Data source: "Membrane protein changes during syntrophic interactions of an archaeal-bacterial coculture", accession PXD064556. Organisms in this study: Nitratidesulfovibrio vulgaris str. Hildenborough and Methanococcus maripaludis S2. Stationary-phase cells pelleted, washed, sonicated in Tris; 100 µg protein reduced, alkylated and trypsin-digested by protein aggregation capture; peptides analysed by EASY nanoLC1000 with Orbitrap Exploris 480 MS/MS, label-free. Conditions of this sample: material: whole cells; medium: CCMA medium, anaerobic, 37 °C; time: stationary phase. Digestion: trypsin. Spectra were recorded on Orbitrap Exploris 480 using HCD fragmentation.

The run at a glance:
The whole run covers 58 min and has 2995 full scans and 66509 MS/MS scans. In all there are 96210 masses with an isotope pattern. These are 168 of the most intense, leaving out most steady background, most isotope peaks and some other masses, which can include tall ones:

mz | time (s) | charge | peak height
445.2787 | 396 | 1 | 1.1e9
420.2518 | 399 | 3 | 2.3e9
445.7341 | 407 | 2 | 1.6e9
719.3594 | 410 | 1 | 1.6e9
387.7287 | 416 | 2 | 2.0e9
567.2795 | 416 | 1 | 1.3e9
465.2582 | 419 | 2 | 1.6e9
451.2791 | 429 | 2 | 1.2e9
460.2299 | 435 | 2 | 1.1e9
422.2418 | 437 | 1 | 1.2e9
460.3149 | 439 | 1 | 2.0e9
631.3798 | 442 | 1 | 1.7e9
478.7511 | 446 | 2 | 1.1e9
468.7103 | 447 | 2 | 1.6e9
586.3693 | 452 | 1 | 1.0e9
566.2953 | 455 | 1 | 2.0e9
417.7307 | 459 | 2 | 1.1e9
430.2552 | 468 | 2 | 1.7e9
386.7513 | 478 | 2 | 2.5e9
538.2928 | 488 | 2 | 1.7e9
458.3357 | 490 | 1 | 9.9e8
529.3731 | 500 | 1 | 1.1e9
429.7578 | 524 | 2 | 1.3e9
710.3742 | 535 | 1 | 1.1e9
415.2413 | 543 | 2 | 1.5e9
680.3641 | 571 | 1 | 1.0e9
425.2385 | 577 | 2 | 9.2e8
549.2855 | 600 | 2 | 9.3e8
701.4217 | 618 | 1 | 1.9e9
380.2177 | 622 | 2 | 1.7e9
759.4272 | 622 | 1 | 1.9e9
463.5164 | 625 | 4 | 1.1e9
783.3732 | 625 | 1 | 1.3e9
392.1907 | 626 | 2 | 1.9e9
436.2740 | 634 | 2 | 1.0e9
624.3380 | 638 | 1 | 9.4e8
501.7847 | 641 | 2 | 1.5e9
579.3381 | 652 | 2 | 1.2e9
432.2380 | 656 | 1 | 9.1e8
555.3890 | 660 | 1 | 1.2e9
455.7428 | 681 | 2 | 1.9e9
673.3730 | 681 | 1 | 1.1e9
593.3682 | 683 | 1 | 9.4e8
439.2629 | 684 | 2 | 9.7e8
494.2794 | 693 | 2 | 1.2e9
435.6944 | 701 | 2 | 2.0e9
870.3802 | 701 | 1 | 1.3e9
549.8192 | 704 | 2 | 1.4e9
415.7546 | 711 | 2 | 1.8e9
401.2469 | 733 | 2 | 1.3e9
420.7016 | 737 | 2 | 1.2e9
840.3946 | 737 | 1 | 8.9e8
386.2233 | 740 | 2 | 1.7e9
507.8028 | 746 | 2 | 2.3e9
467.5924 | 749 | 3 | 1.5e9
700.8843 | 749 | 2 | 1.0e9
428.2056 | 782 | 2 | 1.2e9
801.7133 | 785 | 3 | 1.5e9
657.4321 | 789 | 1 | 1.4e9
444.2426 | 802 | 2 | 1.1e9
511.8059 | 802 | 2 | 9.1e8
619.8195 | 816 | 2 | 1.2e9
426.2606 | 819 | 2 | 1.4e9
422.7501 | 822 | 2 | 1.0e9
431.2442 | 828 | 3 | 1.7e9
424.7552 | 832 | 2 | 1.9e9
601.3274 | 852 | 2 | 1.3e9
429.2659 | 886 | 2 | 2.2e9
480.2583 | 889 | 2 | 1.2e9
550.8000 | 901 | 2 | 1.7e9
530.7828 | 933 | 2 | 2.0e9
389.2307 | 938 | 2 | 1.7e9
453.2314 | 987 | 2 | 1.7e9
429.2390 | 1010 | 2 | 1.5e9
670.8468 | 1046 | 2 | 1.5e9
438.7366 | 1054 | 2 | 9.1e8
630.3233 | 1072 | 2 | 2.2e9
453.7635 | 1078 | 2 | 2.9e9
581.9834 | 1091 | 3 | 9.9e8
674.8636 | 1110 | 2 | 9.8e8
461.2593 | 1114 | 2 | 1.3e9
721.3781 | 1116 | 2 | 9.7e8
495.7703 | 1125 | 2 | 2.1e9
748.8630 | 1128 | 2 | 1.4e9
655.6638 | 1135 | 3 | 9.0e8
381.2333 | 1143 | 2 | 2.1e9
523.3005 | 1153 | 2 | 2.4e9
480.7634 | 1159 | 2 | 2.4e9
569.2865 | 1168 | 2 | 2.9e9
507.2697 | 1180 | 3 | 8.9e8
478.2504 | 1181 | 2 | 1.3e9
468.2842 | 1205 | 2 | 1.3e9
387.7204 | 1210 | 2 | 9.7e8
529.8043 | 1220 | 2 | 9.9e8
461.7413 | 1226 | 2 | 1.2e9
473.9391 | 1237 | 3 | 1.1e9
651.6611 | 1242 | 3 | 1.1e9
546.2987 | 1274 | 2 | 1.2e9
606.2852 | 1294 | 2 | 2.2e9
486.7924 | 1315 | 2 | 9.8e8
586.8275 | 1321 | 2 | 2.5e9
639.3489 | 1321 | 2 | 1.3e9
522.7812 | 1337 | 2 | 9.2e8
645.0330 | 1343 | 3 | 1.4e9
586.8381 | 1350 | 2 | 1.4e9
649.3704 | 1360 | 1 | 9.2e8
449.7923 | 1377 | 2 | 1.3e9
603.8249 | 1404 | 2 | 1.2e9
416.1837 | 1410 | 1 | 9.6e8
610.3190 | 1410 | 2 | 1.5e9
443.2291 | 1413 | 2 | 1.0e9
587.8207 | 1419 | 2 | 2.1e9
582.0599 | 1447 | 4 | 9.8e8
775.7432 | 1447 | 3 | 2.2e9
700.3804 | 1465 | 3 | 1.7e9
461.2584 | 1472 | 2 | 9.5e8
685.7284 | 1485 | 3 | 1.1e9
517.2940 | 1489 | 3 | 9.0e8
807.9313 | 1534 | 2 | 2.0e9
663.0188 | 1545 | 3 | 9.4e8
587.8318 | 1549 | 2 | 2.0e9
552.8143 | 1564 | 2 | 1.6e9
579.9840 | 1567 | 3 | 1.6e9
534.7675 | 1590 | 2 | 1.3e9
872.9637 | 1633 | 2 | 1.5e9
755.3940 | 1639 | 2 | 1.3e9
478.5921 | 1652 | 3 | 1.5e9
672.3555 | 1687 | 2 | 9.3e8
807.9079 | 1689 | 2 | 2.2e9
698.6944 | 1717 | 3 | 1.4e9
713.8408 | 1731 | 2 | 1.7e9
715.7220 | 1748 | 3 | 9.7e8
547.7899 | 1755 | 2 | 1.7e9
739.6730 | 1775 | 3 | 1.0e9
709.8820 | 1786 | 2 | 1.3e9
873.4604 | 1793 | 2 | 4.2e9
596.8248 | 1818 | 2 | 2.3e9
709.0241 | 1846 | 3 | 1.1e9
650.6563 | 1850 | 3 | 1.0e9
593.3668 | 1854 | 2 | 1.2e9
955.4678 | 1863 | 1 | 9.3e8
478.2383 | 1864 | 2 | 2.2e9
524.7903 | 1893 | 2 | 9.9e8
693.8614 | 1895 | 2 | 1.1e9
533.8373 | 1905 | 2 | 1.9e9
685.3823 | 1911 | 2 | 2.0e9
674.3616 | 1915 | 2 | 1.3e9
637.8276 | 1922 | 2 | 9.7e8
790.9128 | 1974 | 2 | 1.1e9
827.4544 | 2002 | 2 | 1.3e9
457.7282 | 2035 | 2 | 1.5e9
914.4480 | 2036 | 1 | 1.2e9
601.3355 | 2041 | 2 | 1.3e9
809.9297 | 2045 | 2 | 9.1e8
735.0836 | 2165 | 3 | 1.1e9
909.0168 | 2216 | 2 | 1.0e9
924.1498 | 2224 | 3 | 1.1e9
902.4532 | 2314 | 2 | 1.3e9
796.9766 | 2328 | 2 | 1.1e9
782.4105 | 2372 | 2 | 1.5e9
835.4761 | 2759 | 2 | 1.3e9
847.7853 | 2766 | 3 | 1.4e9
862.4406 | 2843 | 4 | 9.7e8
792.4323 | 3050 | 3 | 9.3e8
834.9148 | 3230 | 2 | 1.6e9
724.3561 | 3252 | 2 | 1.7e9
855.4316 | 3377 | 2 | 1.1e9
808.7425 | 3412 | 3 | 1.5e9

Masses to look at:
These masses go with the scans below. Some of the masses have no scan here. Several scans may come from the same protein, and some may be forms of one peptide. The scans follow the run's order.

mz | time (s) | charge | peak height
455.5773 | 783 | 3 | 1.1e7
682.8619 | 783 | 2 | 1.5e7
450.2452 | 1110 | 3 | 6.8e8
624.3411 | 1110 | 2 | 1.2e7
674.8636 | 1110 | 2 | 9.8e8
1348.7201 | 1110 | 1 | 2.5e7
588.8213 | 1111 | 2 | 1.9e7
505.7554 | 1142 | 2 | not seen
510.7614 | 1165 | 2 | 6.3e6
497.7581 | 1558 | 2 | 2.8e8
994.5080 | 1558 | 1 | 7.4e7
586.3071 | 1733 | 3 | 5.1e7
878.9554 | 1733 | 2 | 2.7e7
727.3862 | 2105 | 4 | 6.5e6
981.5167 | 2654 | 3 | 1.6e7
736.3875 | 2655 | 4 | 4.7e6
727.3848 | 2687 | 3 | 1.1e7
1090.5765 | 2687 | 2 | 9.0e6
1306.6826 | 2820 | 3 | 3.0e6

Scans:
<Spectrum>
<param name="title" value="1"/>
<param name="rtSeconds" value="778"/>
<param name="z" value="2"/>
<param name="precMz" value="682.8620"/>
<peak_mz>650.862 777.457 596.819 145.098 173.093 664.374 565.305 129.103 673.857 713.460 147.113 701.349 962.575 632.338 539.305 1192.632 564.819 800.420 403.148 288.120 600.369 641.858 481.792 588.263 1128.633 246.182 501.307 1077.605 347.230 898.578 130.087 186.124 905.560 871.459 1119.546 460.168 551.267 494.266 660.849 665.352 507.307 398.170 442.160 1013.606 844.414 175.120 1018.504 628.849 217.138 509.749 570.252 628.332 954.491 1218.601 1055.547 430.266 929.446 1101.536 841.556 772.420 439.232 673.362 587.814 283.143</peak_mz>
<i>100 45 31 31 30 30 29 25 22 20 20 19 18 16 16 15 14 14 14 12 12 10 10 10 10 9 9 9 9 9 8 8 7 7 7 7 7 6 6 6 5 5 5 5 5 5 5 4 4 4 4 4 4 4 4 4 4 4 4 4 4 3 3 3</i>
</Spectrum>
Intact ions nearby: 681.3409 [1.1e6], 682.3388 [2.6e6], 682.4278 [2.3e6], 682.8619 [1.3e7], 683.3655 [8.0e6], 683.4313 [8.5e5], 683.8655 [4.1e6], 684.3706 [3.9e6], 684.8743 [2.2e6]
Leading candidate: TADDGKLVAM[Oxidation]TVK, probability 99%
From: Co-chaperonin GroES (groES, Q72AL5, Nitratidesulfovibrio vulgaris)
Matched peaks:
y1-H2O: 129.103
y1-NH3: 130.087
a2: 145.098
y1: 147.113
b2: 173.093
int. GK: 186.124
y2: 246.182
b3: 288.120
y3: 347.230
b4: 403.148
y4-CH4SO: 430.266
b5-H2O: 442.160
b5: 460.168
y9^2: 481.792
y4: 494.266
y5-CH4SO: 501.307
y10-CH4SO^2: 507.307
b10^2: 509.749
y10^2: 539.305
b11-H2O^2: 551.267
y11-CH4SO^2: 564.819
y5: 565.305
b6-H2O: 570.252
y11-H2O^2: 587.814
b6: 588.263
y11^2: 596.819
y12^2: 632.338
prec-CH4SO^2: 650.862
y6: 664.374
prec-H2O^2: 673.857
b7: 701.349
y7-CH4SO: 713.460
a8: 772.420
y7: 777.457
b8: 800.420
y8-CH4SO: 841.556
b9: 871.459
y9-CH4SO: 898.578
y8: 905.560
b10-CH4SO: 954.491
y9: 962.575
y10-CH4SO: 1013.606
b11-CH4SO: 1055.547
y10: 1077.605
b11-H2O: 1101.536
b11: 1119.546
y11-CH4SO: 1128.633
y11: 1192.632
b12: 1218.601

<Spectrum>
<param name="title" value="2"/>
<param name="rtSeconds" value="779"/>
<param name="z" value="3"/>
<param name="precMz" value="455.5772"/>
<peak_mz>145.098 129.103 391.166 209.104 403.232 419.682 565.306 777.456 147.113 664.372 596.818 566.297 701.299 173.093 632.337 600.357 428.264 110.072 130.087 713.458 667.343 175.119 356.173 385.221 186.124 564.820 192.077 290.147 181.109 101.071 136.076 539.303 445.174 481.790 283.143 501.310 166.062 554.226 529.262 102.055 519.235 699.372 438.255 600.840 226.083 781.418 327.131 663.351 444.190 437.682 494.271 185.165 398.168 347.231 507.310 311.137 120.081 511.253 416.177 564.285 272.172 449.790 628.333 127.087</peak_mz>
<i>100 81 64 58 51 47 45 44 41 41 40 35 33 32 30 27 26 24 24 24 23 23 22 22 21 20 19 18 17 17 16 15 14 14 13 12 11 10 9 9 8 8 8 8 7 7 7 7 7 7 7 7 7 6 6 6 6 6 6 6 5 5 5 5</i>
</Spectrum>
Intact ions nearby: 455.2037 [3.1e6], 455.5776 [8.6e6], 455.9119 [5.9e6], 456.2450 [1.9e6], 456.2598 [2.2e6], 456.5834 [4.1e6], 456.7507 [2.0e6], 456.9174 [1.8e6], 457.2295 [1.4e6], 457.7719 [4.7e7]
The same neutral mass as scan 1, at another charge and at about the same time. The peaks in common include scan 1's y4, y5, y6, y7, y9^2, y10^2, y11^2 and y12^2.
Leading candidate: TADDGKLVAM[Oxidation]TVK, probability 99%
From: Co-chaperonin GroES (groES, Q72AL5, Nitratidesulfovibrio vulgaris)
Matched peaks:
y1-H2O: 129.103
y1-NH3: 130.087
a2: 145.098
y1: 147.113
b2: 173.093
y3: 347.231
int. DDGK: 416.177
y9-CH4SO^2: 449.790
y9^2: 481.790
y4: 494.271
y10^2: 539.303
y11-CH4SO^2: 564.820
y5: 565.306
y11^2: 596.818
y12^2: 632.337
y6: 664.372
y7-CH4SO: 713.458
y7: 777.456

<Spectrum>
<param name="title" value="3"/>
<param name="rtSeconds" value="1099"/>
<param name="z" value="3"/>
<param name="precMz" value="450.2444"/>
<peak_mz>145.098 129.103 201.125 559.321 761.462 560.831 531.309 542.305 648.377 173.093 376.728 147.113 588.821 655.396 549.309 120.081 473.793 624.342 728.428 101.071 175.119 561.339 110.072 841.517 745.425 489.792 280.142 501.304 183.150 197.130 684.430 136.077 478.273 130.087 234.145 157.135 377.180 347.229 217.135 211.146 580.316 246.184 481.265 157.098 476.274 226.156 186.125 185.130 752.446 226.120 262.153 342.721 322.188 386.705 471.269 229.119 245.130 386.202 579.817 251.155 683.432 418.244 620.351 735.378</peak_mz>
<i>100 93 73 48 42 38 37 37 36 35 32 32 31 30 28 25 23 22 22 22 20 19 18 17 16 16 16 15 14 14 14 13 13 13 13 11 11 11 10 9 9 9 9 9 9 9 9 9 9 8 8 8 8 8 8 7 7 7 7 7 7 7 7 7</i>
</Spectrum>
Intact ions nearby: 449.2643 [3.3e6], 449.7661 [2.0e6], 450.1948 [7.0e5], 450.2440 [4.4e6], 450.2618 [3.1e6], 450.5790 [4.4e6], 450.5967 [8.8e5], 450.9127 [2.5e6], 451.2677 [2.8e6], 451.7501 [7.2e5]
Relative to scan 1, this peptide measures about 16.00 Da lighter. Recurring here: that scan's b2, y1, y2 and y3. Moved by the same mass, divided by the ion's charge: scan 1's y4 to 478.273, y5 to 549.309, y6 to 648.377, y7 to 761.462, y9^2 to 473.793.
Leading candidate: TADDGKLVAMTVK, probability 99%
From: Co-chaperonin GroES (groES, Q72AL5, Nitratidesulfovibrio vulgaris)
Matched peaks:
y1-H2O: 129.103
y1-NH3: 130.087
a2: 145.098
y1: 147.113
b2: 173.093
y2: 246.184
y3: 347.229
y9^2: 473.793
y4: 478.273
y10^2: 531.309
y5: 549.309
y11-H2O^2: 579.817
y11-H2O^2+i: 580.316
y11^2: 588.821
y12^2: 624.342
y6: 648.377
y7: 761.462
Probable second peptide in the scan: DIAAHLGGLPKEK (3+), giving b2 229.119, y4 501.304, y7 728.428, b8 735.378, y8 841.517

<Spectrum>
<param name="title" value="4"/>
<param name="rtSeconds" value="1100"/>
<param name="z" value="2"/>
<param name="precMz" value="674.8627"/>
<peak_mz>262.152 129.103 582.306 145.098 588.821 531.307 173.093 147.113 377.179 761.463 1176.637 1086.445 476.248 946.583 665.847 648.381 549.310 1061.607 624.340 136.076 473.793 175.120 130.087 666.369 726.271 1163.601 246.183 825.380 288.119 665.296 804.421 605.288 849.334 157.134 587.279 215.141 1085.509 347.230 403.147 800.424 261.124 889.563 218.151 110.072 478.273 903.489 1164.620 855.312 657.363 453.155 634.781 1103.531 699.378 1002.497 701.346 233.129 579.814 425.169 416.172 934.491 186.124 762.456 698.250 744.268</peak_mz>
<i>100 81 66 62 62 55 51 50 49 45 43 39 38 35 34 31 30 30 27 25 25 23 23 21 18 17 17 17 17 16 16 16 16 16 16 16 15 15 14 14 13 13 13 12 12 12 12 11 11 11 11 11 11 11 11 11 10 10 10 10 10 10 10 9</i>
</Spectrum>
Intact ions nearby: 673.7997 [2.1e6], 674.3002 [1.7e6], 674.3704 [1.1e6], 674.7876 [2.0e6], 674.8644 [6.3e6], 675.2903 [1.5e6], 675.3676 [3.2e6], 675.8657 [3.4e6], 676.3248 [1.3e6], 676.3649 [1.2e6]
The same neutral mass as scan 3, at another charge and at about the same time. Shared peaks include scan 3's y4, y5, y6, y7, y9^2, y10^2, y11^2 and y12^2.
Leading candidate: TADDGKLVAMTVK, probability 99%
From: Co-chaperonin GroES (groES, Q72AL5, Nitratidesulfovibrio vulgaris)
Matched peaks:
y1-H2O: 129.103
y1-NH3: 130.087
a2: 145.098
y1: 147.113
b2: 173.093
int. GK: 186.124
y2: 246.183
b3: 288.119
y3: 347.230
b4: 403.147
y9^2: 473.793
y4: 478.273
y10^2: 531.307
y5: 549.310
y11-H2O^2: 579.814
y11^2: 588.821
y12^2: 624.340
y6: 648.381
b7: 701.346
y7: 761.463
b8: 800.424
y8: 889.563
y9: 946.583
b10: 1002.497
y10: 1061.607
b11: 1103.531
y11: 1176.637

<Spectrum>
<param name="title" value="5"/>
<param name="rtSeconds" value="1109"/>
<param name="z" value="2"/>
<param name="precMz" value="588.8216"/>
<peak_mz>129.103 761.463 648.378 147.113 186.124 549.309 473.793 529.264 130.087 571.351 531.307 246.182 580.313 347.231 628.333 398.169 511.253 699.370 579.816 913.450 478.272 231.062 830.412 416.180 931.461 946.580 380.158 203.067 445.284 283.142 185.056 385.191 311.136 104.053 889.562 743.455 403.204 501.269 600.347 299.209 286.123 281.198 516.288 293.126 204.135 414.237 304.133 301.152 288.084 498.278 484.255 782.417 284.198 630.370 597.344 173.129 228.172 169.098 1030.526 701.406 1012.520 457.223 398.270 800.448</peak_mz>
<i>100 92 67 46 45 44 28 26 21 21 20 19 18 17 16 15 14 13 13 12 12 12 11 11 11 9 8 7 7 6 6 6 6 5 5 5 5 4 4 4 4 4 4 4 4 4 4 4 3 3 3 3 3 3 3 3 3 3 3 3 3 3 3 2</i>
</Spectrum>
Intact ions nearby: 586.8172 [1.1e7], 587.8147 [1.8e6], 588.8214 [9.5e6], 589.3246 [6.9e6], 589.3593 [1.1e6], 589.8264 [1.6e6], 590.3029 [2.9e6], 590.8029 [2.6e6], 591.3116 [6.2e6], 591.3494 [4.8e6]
Relative to scan 4, the neutral mass is about 172.08 Da lighter. The two peak together, so the shorter may have broken off the longer in the ion source. Recurring here: scan 4's y4, y5, y6, y7, y8, y9, y9^2 and y10^2. Shifted by that mass: that scan's b4 to 231.062 (b2 here), b7 to 529.264 (b5 here), b8 to 628.333 (b6 here), b10 to 830.412 (b8 here), b11 to 931.461 (b9 here).
Leading candidate: DDGKLVAMTVK, probability 99%
From: Co-chaperonin GroES (groES, Q72AL5, Nitratidesulfovibrio vulgaris)
Matched peaks:
immonium M: 104.053
y1-H2O: 129.103
y1-NH3: 130.087
y1: 147.113
int. GK: 186.124
a2: 203.067
y2-H2O: 228.172
b2: 231.062
y2: 246.182
int. LVA: 284.198
int. AMT-H2O: 286.123
b3: 288.084
int. GKL: 299.209
int. DGK: 301.152
int. AMT: 304.133
y3: 347.231
b4-H2O: 398.169
int. VAMT: 403.204
int. DGKL: 414.237
b4: 416.180
y8^2: 445.284
b9-H2O^2: 457.223
y9^2: 473.793
y4: 478.272
a5: 501.269
b5-H2O: 511.253
b5: 529.264
y10^2: 531.307
y5: 549.309
prec-H2O^2: 579.816
prec-NH3^2: 580.313
b6: 628.333
y6-H2O: 630.370
y6: 648.378
b7: 699.370
y7-H2O: 743.455
y7: 761.463
b8: 830.412
y8: 889.562
b9-H2O: 913.450
b9: 931.461
y9: 946.580
b10-H2O: 1012.520
b10: 1030.526

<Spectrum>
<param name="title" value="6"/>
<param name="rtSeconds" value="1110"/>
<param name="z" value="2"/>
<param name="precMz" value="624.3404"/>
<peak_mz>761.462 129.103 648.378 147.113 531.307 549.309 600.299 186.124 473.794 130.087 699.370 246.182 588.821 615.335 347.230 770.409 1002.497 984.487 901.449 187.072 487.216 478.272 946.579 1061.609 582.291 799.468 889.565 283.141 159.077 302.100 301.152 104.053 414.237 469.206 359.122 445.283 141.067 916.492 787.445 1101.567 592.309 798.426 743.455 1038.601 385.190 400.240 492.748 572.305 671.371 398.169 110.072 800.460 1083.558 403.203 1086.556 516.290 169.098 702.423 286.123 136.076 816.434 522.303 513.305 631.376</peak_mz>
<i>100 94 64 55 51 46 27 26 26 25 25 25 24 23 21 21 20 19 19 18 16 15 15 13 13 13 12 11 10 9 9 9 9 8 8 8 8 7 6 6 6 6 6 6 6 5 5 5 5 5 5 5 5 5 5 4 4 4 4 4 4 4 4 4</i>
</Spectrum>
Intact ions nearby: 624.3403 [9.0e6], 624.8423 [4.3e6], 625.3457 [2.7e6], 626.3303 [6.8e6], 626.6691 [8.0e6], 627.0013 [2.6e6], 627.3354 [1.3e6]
Compared with scan 5, this peptide measures about 71.04 Da heavier. The two peak together, so the shorter may have broken off the longer in the ion source. The peaks in common include scan 5's y5, y6, y7, y8, y8^2, y9, y9^2 and y10^2. Shifted by that mass: scan 5's b2 to 302.100 (b3 here), b3 to 359.122 (b4 here), b4 to 487.216 (b5 here), b5 to 600.299 (b6 here), b6 to 699.370 (b7 here).
Leading candidate: ADDGKLVAMTVK, probability 99%
From: Co-chaperonin GroES (groES, Q72AL5, Nitratidesulfovibrio vulgaris)
Matched peaks:
immonium M: 104.053
y1-H2O: 129.103
y1-NH3: 130.087
y1: 147.113
a2: 159.077
int. GK: 186.124
b2: 187.072
y2: 246.182
int. DGK: 301.152
b3: 302.100
y3: 347.230
b4: 359.122
int. VAMT: 403.203
int. DGKL: 414.237
y8^2: 445.283
b5-H2O: 469.206
y9^2: 473.794
y4: 478.272
b5: 487.216
b10-H2O^2: 492.748
y10-H2O^2: 522.303
y10^2: 531.307
y5: 549.309
a6: 572.305
b6-H2O: 582.291
y11^2: 588.821
b6: 600.299
prec-H2O^2: 615.335
y6: 648.378
a7: 671.371
b7: 699.370
y7-H2O: 743.455
y7: 761.462
b8: 770.409
y8: 889.565
b9: 901.449
y9: 946.579
b10-H2O: 984.487
b10: 1002.497
y10: 1061.609
b11-H2O: 1083.558
b11: 1101.567

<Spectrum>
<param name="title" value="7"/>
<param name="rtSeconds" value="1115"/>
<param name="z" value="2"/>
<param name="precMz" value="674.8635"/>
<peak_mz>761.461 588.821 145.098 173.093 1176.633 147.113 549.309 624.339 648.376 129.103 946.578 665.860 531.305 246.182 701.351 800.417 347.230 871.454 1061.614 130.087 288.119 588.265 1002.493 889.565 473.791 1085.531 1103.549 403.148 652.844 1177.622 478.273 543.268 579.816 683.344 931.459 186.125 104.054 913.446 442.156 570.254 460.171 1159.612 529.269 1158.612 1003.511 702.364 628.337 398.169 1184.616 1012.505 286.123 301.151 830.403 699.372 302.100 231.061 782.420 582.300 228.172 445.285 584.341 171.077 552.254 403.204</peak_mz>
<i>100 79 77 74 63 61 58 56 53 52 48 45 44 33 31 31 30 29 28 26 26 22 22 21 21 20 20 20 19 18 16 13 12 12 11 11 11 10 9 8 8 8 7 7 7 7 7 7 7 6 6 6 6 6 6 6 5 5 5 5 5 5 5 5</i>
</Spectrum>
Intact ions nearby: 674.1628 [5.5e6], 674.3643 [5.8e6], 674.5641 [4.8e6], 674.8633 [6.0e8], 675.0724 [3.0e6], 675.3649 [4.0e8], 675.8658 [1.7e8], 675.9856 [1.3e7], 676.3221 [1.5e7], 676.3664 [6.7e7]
The same neutral mass as scan 3, at another charge and at about the same time. The peaks in common include scan 3's y4, y5, y6, y7, y9^2, y10^2, y11^2 and y12^2.
Leading candidate: TADDGKLVAMTVK, probability 99%
From: Co-chaperonin GroES (groES, Q72AL5, Nitratidesulfovibrio vulgaris)
Matched peaks:
immonium M: 104.054
y1-H2O: 129.103
y1-NH3: 130.087
a2: 145.098
y1: 147.113
b2: 173.093
int. GK: 186.125
y2-H2O: 228.172
int. DD: 231.061
y2: 246.182
b6-NH3^2: 286.123
b3: 288.119
int. DGK: 301.151
int. ADD: 302.100
y3: 347.230
b4: 403.148
int. VAMT: 403.204
b5-H2O: 442.156
y8^2: 445.285
b5: 460.171
y9^2: 473.791
y4: 478.273
y10^2: 531.305
b11-H2O^2: 543.268
y5: 549.309
b6-H2O: 570.254
y11-H2O^2: 579.816
b6: 588.265
y11^2: 588.821
y12^2: 624.339
y6: 648.376
prec-H2O^2: 665.860
b7-H2O: 683.344
b7: 701.351
y7: 761.461
b8: 800.417
b9: 871.454
y8: 889.565
y9: 946.578
b10: 1002.493
y10: 1061.614
b11-H2O: 1085.531
b11: 1103.549
y11-H2O: 1158.612
y11-NH3: 1159.612
y11: 1176.633

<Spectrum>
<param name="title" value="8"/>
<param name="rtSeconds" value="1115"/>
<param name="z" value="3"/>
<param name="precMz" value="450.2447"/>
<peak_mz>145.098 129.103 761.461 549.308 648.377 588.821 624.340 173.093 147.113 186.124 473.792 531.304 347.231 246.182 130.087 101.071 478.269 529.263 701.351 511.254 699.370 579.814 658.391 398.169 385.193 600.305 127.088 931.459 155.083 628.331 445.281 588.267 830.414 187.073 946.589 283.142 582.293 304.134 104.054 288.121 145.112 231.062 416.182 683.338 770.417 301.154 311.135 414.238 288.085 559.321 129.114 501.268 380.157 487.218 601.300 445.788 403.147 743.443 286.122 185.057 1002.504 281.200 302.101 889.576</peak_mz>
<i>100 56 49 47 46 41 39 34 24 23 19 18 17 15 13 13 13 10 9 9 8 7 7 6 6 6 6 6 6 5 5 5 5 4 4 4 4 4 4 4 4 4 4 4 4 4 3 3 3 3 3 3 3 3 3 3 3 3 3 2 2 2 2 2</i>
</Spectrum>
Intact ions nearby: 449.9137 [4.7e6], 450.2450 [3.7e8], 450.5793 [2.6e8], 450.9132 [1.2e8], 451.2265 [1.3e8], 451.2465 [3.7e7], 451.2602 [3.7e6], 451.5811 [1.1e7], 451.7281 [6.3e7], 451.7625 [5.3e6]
The same neutral mass as scan 7, at another charge and at about the same time. The peaks in common include scan 7's y6, y7, y8^2, y9, y9^2, y10^2, y11^2 and y12^2.
Leading candidate: TADDGKLVAMTVK, probability 99%
From: Co-chaperonin GroES (groES, Q72AL5, Nitratidesulfovibrio vulgaris)
Matched peaks:
immonium M: 104.054
y1-H2O: 129.103
y1-NH3: 130.087
a2: 145.098
y1: 147.113
b2-H2O: 155.083
b2: 173.093
int. GK: 186.124
int. AD: 187.073
int. DD: 231.062
y2: 246.182
b6-NH3^2: 286.122
int. DDG: 288.085
b3: 288.121
int. DGK: 301.154
int. ADD: 302.101
int. AMT: 304.134
y3: 347.231
b4: 403.147
int. DGKL: 414.238
int. DDGK: 416.182
y8^2: 445.281
y9^2: 473.792
y4: 478.269
y10^2: 531.304
y5: 549.308
y11-H2O^2: 579.814
b6: 588.267
y11^2: 588.821
y12^2: 624.340
y6: 648.377
b7-H2O: 683.338
b7: 701.351
y7-H2O: 743.443
y7: 761.461
y9: 946.589
b10: 1002.504

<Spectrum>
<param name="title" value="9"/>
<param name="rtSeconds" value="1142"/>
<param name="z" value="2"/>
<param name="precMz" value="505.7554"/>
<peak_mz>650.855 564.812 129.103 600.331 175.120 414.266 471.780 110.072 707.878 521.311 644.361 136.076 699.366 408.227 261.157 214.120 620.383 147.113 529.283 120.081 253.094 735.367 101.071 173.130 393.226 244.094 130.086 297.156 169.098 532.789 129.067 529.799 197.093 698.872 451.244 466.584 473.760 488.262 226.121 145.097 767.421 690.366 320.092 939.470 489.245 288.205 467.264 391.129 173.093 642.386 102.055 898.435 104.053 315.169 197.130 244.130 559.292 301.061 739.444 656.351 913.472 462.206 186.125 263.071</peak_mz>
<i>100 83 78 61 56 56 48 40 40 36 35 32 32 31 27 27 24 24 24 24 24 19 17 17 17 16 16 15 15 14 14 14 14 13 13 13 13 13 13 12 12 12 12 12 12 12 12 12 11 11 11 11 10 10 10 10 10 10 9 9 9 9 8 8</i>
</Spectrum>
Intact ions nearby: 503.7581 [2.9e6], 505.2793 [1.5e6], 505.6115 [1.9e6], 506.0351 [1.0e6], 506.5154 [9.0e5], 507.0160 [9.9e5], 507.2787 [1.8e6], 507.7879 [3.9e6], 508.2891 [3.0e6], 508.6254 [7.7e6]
Leading candidate: AGDM[Oxidation]VLFNK, probability 99%
From: Co-chaperonin GroES (groES, Q72AL5, Nitratidesulfovibrio vulgaris)
Matched peaks:
a2: 101.071
immonium M: 104.053
immonium F: 120.081
b2: 129.067
y1-H2O: 129.103
y1-NH3: 130.086
y1: 147.113
b3: 244.094
y2-NH3: 244.130
y2: 261.157
b4: 391.129
y3: 408.227
y4: 521.311
y5: 620.383
y6: 767.421
y8: 939.470

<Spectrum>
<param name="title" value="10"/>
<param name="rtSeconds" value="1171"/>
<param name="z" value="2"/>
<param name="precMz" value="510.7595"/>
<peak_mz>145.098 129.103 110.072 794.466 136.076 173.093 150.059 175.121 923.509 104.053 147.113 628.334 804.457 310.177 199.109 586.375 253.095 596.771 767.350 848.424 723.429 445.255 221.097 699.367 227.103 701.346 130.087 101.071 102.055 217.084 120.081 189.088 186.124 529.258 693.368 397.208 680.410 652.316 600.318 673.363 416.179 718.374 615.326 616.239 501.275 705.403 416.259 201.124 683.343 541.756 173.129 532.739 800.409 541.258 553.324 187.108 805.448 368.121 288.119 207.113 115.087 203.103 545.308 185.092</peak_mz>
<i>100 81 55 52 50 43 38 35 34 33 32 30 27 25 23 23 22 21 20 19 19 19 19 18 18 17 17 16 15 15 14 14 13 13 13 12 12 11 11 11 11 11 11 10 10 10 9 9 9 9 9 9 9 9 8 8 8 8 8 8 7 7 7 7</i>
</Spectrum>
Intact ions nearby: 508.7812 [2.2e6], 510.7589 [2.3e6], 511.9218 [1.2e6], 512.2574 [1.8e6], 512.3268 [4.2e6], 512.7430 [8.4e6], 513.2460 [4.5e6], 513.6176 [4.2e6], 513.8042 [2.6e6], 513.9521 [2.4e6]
Compared with scan 4, this peptide measures about 328.21 Da lighter. The peaks in common include that scan's b2, b3, b7 and b8. Moved by the same mass: scan 4's y11 to 848.424 (y8 here).
Leading candidate: TADDGKLVAM, probability 99%
From: Co-chaperonin GroES (groES, Q72AL5, Nitratidesulfovibrio vulgaris)
Matched peaks:
immonium M: 104.053
a2: 145.098
y1: 150.059
b2: 173.093
y2: 221.097
b3: 288.119
int. DDGK: 416.179
b7-H2O: 683.343
b7: 701.346
b8: 800.409
y8: 848.424

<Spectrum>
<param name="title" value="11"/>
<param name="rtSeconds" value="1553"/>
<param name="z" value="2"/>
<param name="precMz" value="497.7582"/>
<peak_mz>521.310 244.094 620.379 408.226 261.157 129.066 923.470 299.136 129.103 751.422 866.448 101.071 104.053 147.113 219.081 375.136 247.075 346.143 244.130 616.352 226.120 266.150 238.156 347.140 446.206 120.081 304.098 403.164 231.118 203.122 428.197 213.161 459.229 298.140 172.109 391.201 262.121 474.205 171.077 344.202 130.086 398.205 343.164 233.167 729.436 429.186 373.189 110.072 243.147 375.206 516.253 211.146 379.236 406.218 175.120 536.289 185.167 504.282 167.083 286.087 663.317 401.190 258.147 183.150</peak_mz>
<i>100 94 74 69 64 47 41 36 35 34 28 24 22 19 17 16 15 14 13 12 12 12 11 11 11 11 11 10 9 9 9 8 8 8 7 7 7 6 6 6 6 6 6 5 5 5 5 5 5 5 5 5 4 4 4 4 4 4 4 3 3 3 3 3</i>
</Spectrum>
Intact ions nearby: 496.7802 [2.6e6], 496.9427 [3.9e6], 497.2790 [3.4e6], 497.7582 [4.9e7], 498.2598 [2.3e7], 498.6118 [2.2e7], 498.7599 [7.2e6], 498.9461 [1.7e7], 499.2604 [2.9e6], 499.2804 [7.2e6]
Against scan 9, this peptide measures about 15.99 Da lighter. The peaks in common include that scan's b2, b3, y1, y2, y3, y4 and y5. Shifted by that mass: that scan's b4 to 375.136, y6 to 751.422, y8 to 923.470.
Leading candidate: AGDMVLFNK, probability 99%
From: Co-chaperonin GroES (groES, Q72AL5, Nitratidesulfovibrio vulgaris)
Matched peaks:
a2: 101.071
immonium M: 104.053
immonium F: 120.081
b2: 129.066
y1-H2O: 129.103
y1-NH3: 130.086
y1: 147.113
int. VL-CO: 185.167
int. MV-CO: 203.122
int. VL: 213.161
int. DM-CO: 219.081
int. MV: 231.118
y2-H2O: 243.147
b3: 244.094
y2-NH3: 244.130
int. DM: 247.075
y2: 261.157
int. FN: 262.121
int. GDM: 304.098
int. MVL: 344.202
int. DMV: 346.143
a4: 347.140
b4: 375.136
int. LFN: 375.206
y3-NH3: 391.201
int. GDMV: 403.164
y3: 408.226
a5: 446.206
int. DMVL: 459.229
b5: 474.205
y4-NH3: 504.282
y4: 521.310
y5: 620.379
y6: 751.422
y7: 866.448
y8: 923.470

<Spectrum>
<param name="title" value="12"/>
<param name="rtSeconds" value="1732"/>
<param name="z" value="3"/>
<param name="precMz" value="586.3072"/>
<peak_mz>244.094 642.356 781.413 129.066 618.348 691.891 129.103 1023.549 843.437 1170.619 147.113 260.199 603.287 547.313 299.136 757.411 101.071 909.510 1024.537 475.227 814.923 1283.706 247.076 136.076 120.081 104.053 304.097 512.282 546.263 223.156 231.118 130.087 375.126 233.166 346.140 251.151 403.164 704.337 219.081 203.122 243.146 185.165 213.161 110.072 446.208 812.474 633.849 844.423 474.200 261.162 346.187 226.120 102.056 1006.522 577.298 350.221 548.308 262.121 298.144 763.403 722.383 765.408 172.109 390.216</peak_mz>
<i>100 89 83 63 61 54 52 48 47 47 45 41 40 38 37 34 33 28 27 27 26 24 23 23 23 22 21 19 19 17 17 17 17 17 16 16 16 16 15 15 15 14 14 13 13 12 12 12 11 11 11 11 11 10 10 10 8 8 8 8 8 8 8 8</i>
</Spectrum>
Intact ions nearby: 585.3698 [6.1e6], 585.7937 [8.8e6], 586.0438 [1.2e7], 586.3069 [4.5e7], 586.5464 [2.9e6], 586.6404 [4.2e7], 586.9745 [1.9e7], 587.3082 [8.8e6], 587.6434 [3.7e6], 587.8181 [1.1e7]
Relative to scan 11, the neutral mass is about 762.40 Da heavier. Recurring here: scan 11's b2, b3, b5 and y1. Moved by the same mass: that scan's y2 to 1023.549 (y9 here), y3 to 1170.619 (y10 here), y4 to 1283.706 (y11 here).
Leading candidate: AGDMVLFNKYAGTEIK, probability 99%
From: Co-chaperonin GroES (groES, Q72AL5, Nitratidesulfovibrio vulgaris)
Matched peaks:
a2: 101.071
immonium E: 102.056
immonium M: 104.053
immonium F: 120.081
b2: 129.066
y1-H2O: 129.103
y1-NH3: 130.087
immonium Y: 136.076
y1: 147.113
int. VL-CO: 185.165
int. MV-CO: 203.122
int. VL: 213.161
int. DM-CO: 219.081
int. MV: 231.118
int. LF-CO: 233.166
int. NK: 243.146
b3: 244.094
int. DM: 247.076
y2: 260.199
int. LF: 261.162
int. FN: 262.121
int. GDM: 304.097
int. FNK: 390.216
int. GDMV: 403.164
a5: 446.208
b5: 474.200
y9^2: 512.282
y5: 547.313
y10-NH3^2: 577.298
y6: 618.348
y11-NH3^2: 633.849
y11^2: 642.356
y12^2: 691.891
y13^2: 757.411
y7-H2O: 763.403
y7: 781.413
y14^2: 814.923
y15^2: 843.437
y8: 909.510
y9-NH3: 1006.522
y9: 1023.549
y10: 1170.619
y11: 1283.706

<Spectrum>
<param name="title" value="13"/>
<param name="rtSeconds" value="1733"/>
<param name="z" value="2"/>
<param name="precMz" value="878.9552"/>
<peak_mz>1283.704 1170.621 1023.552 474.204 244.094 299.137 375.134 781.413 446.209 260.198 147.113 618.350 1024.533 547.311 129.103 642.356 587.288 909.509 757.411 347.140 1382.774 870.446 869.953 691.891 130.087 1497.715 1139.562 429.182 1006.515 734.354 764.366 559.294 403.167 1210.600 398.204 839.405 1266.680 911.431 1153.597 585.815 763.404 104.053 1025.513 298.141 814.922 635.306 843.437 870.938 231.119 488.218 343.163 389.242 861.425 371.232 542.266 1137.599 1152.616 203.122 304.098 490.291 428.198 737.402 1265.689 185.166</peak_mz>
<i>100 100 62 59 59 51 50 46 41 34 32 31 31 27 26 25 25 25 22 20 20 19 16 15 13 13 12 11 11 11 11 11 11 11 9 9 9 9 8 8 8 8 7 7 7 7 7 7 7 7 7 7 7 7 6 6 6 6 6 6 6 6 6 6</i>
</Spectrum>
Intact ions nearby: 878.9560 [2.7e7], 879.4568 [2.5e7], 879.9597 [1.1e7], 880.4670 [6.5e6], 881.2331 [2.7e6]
The same neutral mass as scan 12, in a different charge state and at about the same time. Recurring here: that scan's y9, y10, y11, y11^2, y12^2, y13^2, y14^2 and y15^2.
Leading candidate: AGDMVLFNKYAGTEIK, probability 99%
From: Co-chaperonin GroES (groES, Q72AL5, Nitratidesulfovibrio vulgaris)
Matched peaks:
immonium M: 104.053
y1-H2O: 129.103
y1-NH3: 130.087
y1: 147.113
int. MV-CO: 203.122
int. MV: 231.119
b3: 244.094
y2: 260.198
int. GDM: 304.098
a4: 347.140
y3-H2O: 371.232
b4: 375.134
y3: 389.242
int. GDMV: 403.167
a5: 446.209
b5: 474.204
y4: 490.291
y5: 547.311
a6: 559.294
y10^2: 585.815
b6: 587.288
y6: 618.350
y11^2: 642.356
y12^2: 691.891
b7: 734.354
y13^2: 757.411
y7-H2O: 763.404
y7: 781.413
y14^2: 814.922
y15^2: 843.437
prec-H2O^2: 869.953
prec-NH3^2: 870.446
y8: 909.509
y9: 1023.552
b10: 1139.562
y10-H2O: 1152.616
y10-NH3: 1153.597
y10: 1170.621
b11: 1210.600
y11-H2O: 1265.689
y11-NH3: 1266.680
y11: 1283.704
y12: 1382.774
b14: 1497.715

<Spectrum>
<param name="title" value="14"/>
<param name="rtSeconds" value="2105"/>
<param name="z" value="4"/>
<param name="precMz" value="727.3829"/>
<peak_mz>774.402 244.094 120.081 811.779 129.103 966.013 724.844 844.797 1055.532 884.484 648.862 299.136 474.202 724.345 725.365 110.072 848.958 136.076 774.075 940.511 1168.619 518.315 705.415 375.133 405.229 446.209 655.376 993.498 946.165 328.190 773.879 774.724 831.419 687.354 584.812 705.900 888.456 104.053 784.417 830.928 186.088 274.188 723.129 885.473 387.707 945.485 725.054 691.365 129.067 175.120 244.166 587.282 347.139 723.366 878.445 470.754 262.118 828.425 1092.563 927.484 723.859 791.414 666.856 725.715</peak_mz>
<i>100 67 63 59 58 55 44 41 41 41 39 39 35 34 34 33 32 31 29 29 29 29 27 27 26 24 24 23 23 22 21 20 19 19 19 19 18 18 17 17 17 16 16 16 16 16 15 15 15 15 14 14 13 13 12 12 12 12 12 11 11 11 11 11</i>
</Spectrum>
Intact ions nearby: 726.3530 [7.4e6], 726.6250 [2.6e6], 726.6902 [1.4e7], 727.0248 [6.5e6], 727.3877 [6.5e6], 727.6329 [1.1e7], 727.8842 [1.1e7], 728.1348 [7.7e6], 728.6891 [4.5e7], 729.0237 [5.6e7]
Against scan 12, the neutral mass is about 1149.60 Da heavier. Shared peaks include that scan's b2, b3 and b5.
Leading candidate: AGDMVLFNKYAGTEIKIDGVEHLVMR, probability 99%
From: Co-chaperonin GroES (groES, Q72AL5, Nitratidesulfovibrio vulgaris)
Matched peaks:
immonium M: 104.053
immonium H: 110.072
immonium F: 120.081
b2: 129.067
immonium Y: 136.076
y1: 175.120
b3: 244.094
int. FN: 262.118
y5^2: 328.190
a4: 347.139
b4: 375.133
y3: 405.229
a5: 446.209
y8^2: 470.754
b5: 474.202
y4: 518.315
y10^2: 584.812
b6: 587.282
y11^2: 648.862
y5: 655.376
prec-NH3^4: 723.129
y19^3: 725.054
y20^3: 774.075
y6: 784.417
y21^3: 811.779
y22^3: 844.797
y15^2: 848.958
y16^2: 884.484
y8: 940.511
y17^2: 966.013
y9: 1055.532
y10: 1168.619

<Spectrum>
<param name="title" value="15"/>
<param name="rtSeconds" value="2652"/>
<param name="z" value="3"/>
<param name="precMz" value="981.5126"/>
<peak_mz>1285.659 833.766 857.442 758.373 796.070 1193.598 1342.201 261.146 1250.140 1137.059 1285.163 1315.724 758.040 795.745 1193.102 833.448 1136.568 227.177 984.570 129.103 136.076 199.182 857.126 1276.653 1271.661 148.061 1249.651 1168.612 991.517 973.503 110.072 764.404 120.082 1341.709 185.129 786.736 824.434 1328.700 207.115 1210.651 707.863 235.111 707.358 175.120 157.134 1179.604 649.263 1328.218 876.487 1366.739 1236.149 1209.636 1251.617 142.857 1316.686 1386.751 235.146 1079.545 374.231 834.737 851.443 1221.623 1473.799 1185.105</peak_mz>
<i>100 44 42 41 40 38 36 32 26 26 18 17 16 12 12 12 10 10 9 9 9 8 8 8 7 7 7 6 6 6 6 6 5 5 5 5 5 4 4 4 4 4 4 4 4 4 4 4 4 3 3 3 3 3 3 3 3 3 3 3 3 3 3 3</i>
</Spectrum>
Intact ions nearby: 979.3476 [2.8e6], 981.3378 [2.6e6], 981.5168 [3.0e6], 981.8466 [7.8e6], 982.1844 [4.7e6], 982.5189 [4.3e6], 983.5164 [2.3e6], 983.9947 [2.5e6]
Leading candidate: YAGTEIKIDGVEHLVMREDDILAIIE, probability 90%
From: Co-chaperonin GroES (groES, Q72AL5, Nitratidesulfovibrio vulgaris)
Matched peaks:
immonium H: 110.072
immonium Y: 136.076
y1: 148.061
a2: 207.115
b2: 235.111
y2: 261.146
y3: 374.231
b13^2: 707.358
b13^2+i: 707.863
b8: 876.487
b9-H2O: 973.503
b9: 991.517
b20^2: 1136.568
y10-H2O: 1168.612
b21^2: 1193.102
b22^2: 1249.651
b12: 1276.653
b23^2: 1285.163
b24^2: 1341.709

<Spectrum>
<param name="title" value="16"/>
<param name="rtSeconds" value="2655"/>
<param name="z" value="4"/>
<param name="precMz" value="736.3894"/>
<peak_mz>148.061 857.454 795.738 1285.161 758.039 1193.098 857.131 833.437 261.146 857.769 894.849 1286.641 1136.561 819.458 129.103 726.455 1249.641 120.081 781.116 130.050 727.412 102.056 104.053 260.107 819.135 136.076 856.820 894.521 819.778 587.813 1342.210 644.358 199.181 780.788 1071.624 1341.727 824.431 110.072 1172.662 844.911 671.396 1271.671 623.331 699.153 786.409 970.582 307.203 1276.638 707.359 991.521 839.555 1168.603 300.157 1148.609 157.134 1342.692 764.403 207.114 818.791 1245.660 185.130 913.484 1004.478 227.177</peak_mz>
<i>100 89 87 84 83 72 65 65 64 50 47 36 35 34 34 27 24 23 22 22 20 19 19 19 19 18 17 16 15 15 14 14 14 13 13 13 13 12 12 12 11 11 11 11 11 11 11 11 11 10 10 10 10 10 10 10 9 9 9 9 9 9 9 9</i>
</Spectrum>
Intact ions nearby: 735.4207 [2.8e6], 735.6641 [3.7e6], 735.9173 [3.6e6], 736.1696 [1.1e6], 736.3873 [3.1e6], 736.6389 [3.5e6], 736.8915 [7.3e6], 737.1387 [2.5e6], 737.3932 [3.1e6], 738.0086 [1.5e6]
The same neutral mass as scan 15, at another charge and at about the same time. The peaks in common include that scan's b12, b13^2, b20^2, b21^2, b22^2, b23^2, y1 and y2.
Leading candidate: YAGTEIKIDGVEHLVMREDDILAIIE, probability 90%
From: Co-chaperonin GroES (groES, Q72AL5, Nitratidesulfovibrio vulgaris)
Matched peaks:
immonium E: 102.056
immonium M: 104.053
immonium H: 110.072
y1-H2O: 130.050
immonium Y: 136.076
y1: 148.061
int. LA-CO: 157.134
int. LA: 185.130
int. IL-CO: 199.181
a2: 207.114
int. IL: 227.177
y2: 261.146
b13^2: 707.359
b20^3: 758.039
b21^3: 795.738
b22^3: 833.437
b9: 991.521
b20^2: 1136.561
b21^2: 1193.098
b22^2: 1249.641
b12: 1276.638
b23^2: 1285.161

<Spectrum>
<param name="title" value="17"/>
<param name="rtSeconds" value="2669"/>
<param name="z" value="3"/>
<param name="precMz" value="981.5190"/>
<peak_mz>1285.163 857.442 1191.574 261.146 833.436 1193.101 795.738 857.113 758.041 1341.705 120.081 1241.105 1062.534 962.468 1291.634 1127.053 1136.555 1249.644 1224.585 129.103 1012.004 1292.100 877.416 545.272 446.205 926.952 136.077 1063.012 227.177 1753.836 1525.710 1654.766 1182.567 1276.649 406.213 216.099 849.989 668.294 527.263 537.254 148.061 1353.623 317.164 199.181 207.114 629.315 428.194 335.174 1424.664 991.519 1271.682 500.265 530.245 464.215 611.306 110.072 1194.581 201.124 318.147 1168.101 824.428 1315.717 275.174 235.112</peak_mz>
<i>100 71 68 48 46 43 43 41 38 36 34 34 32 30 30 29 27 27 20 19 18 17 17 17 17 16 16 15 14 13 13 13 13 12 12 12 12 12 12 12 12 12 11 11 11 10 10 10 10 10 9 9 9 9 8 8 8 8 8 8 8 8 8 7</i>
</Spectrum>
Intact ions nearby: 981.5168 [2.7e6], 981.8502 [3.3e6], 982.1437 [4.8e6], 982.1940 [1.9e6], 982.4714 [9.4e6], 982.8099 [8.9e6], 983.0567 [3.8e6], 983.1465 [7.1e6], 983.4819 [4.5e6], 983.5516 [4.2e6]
The same neutral mass as scan 16, in a different charge state and at about the same time. Shared peaks include scan 16's b9, b12, b20^2, b21^2, b22^2, b23^2, y1 and y2.
Leading candidate: YAGTEIKIDGVEHLVMREDDILAIIE, probability 90%
From: Co-chaperonin GroES (groES, Q72AL5, Nitratidesulfovibrio vulgaris)
Matched peaks:
immonium H: 110.072
immonium Y: 136.077
y1: 148.061
a2: 207.114
b2: 235.112
y2: 261.146
b9: 991.519
b20^2: 1136.555
b21^2: 1193.101
b22^2: 1249.644
b12: 1276.649
b23^2: 1285.163
b24^2: 1341.705
Probable second peptide in the scan: AGSFTVEETVAVVETAEGEKEIMMMQK (3+), giving b3 216.099, y2 275.174, y3 406.213, b5 464.215, y4 537.254, y5 668.294, y10 1224.585, y11 1353.623, y12 1424.664, y13 1525.710, y14 1654.766, y15 1753.836

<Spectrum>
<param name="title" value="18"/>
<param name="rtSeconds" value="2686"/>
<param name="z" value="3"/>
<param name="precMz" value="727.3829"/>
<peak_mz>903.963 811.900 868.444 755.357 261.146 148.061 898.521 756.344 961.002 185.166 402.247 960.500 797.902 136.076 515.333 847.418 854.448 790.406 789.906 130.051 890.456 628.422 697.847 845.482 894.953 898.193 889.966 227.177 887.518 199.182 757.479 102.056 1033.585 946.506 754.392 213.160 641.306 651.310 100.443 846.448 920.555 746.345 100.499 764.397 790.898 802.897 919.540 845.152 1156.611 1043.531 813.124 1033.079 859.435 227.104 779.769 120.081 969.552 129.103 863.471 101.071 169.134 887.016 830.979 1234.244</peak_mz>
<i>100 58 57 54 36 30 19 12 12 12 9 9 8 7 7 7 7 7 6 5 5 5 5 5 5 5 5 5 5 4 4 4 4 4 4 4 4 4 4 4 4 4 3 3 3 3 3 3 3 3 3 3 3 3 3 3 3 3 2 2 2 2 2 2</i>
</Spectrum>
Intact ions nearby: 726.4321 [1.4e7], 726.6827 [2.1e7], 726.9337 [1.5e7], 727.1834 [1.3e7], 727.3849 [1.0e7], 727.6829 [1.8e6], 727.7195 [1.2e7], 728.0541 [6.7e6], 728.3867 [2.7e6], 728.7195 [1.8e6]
Compared with scan 15, the neutral mass is about 762.39 Da lighter. The peaks in common include scan 15's y1 and y2. Shifted by that mass, divided by the ion's charge: scan 15's b20^2 to 755.357 (b13^2 here), b21^2 to 811.900 (b14^2 here), b22^2 to 868.444 (b15^2 here), b23^2 to 903.963 (b16^2 here), b24^2 to 960.500 (b17^2 here).
Leading candidate: IDGVEHLVMREDDILAIIE, probability 99%
From: Co-chaperonin GroES (groES, Q72AL5, Nitratidesulfovibrio vulgaris)
Matched peaks:
immonium E: 102.056
y1-H2O: 130.051
y1: 148.061
int. LV-CO: 185.166
int. IL-CO: 199.182
int. LV: 213.160
int. IL: 227.177
y2: 261.146
b6: 651.310
b12^2: 697.847
b13-H2O^2: 746.345
b13^2: 755.357
b7: 764.397
b14-H2O^2: 802.897
b14^2: 811.900
b15-H2O^2: 859.435
b8: 863.471
b15^2: 868.444
y15-NH3^2: 889.966
b16-H2O^2: 894.953
b16^2: 903.963
b17^2: 960.500
b17^2+i: 961.002

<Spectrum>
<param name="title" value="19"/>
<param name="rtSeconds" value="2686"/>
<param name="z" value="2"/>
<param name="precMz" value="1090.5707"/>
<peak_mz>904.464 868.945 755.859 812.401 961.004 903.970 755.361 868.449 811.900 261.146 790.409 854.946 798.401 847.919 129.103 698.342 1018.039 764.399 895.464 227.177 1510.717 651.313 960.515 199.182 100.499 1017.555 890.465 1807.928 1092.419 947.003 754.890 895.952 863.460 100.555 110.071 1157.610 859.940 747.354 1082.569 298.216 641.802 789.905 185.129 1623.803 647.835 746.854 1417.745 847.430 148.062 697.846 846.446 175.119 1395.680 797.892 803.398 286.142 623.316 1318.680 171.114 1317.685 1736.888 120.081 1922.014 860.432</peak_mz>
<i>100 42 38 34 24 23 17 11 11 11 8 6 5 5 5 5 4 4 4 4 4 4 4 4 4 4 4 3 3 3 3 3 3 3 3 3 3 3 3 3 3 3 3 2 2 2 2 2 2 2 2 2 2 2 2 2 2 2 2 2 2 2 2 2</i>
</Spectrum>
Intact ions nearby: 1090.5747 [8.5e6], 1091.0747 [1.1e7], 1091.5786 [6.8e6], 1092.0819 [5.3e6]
The same neutral mass as scan 18, in a different charge state and at about the same time. Recurring here: scan 18's b12^2, b13^2, b14^2, b15^2, b16^2, b17^2, y1 and y2.
Leading candidate: IDGVEHLVMREDDILAIIE, probability 99%
From: Co-chaperonin GroES (groES, Q72AL5, Nitratidesulfovibrio vulgaris)
Matched peaks:
immonium H: 110.071
y1: 148.062
y2: 261.146
b3: 286.142
int. ILA: 298.216
a6: 623.316
b6: 651.313
b12^2: 697.846
b13-NH3^2: 746.854
b13-NH3^2+i: 747.354
b13^2: 755.361
b7: 764.399
b14-NH3^2: 803.398
b14^2: 811.900
b15-NH3^2: 859.940
b8: 863.460
b15^2: 868.449
b16^2: 903.970
b17^2: 960.515
y11: 1317.685
y11+i: 1318.680

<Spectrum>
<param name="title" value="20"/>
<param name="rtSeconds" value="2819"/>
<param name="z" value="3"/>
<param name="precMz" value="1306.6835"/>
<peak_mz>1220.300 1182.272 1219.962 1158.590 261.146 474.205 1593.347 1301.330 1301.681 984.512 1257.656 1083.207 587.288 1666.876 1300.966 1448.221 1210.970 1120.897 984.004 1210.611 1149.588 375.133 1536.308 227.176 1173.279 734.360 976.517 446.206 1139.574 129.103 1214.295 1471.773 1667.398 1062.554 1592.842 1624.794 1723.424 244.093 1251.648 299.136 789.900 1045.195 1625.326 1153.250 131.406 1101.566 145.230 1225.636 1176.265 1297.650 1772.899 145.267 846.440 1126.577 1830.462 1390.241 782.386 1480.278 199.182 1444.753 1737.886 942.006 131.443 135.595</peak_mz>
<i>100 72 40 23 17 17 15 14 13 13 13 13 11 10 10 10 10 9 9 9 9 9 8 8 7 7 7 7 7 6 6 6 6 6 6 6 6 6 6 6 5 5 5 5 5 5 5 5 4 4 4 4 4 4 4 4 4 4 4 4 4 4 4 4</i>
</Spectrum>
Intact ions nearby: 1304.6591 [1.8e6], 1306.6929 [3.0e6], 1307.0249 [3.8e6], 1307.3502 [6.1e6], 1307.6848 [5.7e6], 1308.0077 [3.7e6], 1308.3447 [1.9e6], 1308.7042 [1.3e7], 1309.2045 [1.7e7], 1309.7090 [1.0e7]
Against scan 17, the neutral mass is about 975.49 Da heavier. Recurring here: that scan's y2. Moved by the same mass, divided by the ion's charge: scan 17's b2 to 1210.611 (b11 here), b23^2 to 1772.899 (b32^2 here).
Leading candidate: AGDMVLFNKYAGTEIKIDGVEHLVMREDDILAIIE, probability 90%
From: Co-chaperonin GroES (groES, Q72AL5, Nitratidesulfovibrio vulgaris)
Matched peaks:
b3: 244.093
y2: 261.146
b4: 375.133
a5: 446.206
b5: 474.205
b6: 587.288
b7: 734.360
y17^2: 976.517
b18^2: 984.004
b18^2+i: 984.512
b21^2: 1126.577
b10: 1139.574
b11: 1210.611
b23^2: 1251.648
y25^2: 1390.241
b26^2: 1444.753
y26^2: 1471.773
y28^2: 1592.842
y28^2+i: 1593.347
y14: 1666.876
b32^2: 1772.899

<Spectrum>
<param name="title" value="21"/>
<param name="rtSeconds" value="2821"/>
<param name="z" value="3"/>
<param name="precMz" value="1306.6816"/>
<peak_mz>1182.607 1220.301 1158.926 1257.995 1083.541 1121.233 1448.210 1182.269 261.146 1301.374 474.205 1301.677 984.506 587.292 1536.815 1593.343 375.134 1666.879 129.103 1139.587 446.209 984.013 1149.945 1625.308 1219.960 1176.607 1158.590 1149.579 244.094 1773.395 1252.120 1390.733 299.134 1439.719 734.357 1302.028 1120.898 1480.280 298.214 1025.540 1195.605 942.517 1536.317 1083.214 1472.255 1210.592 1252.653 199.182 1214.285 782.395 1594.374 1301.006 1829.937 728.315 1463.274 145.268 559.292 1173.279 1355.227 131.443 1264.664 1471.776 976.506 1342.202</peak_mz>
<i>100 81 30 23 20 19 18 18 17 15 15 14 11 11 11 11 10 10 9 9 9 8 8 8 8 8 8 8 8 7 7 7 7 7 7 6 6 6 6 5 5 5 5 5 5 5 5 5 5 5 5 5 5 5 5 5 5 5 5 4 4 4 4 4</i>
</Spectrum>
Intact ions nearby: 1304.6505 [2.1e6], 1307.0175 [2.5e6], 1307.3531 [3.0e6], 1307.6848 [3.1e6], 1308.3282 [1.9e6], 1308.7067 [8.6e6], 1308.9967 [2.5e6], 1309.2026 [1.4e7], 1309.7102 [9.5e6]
Same precursor as scan 20 and at about the same time. Shared peaks include scan 20's b5, b6, b7, b11, b18^2, y2, y14 and y26^2.
Leading candidate: AGDMVLFNKYAGTEIKIDGVEHLVMREDDILAIIE, probability 90%
From: Co-chaperonin GroES (groES, Q72AL5, Nitratidesulfovibrio vulgaris)
Matched peaks:
b3: 244.094
y2: 261.146
b4: 375.134
a5: 446.209
b5: 474.205
a6: 559.292
b6: 587.292
b7: 734.357
b9: 976.506
b18^2: 984.013
b18^2+i: 984.506
a11: 1182.607
b11: 1210.592
prec-NH3^3: 1301.006
y26-NH3^2: 1463.274
y26^2: 1471.776
y14: 1666.879

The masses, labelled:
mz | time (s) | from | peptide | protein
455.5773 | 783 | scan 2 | TADDGKLVAM[Oxidation]TVK | groES
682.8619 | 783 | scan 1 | TADDGKLVAM[Oxidation]TVK | groES
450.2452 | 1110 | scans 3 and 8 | TADDGKLVAMTVK | groES
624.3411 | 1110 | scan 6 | ADDGKLVAMTVK | groES
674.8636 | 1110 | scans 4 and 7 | TADDGKLVAMTVK | groES
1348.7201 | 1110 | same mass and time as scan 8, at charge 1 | TADDGKLVAMTVK | groES
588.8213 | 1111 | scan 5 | DDGKLVAMTVK | groES
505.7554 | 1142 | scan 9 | AGDM[Oxidation]VLFNK | groES
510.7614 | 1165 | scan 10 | TADDGKLVAM | groES
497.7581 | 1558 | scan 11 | AGDMVLFNK | groES
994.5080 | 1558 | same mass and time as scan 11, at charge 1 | AGDMVLFNK | groES
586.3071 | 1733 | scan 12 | AGDMVLFNKYAGTEIK | groES
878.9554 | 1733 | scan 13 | AGDMVLFNKYAGTEIK | groES
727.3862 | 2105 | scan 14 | AGDMVLFNKYAGTEIKIDGVEHLVMR | groES
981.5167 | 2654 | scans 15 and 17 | YAGTEIKIDGVEHLVMREDDILAIIE | groES
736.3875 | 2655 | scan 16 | YAGTEIKIDGVEHLVMREDDILAIIE | groES
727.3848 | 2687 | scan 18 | IDGVEHLVMREDDILAIIE | groES
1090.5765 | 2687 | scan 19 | IDGVEHLVMREDDILAIIE | groES
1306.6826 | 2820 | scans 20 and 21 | AGDMVLFNKYAGTEIKIDGVEHLVMREDDILAIIE | groES

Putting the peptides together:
- Scans 1, 2, 3, 4, 5, 6, 7, 8, 9, 10, 11, 12, 13, 14, 15, 16, 17, 18, 19, 20 and 21: 10 peptides of Co-chaperonin GroES (groES, Q72AL5, Nitratidesulfovibrio vulgaris). These scans cover residues 48-95 of its 95 residues.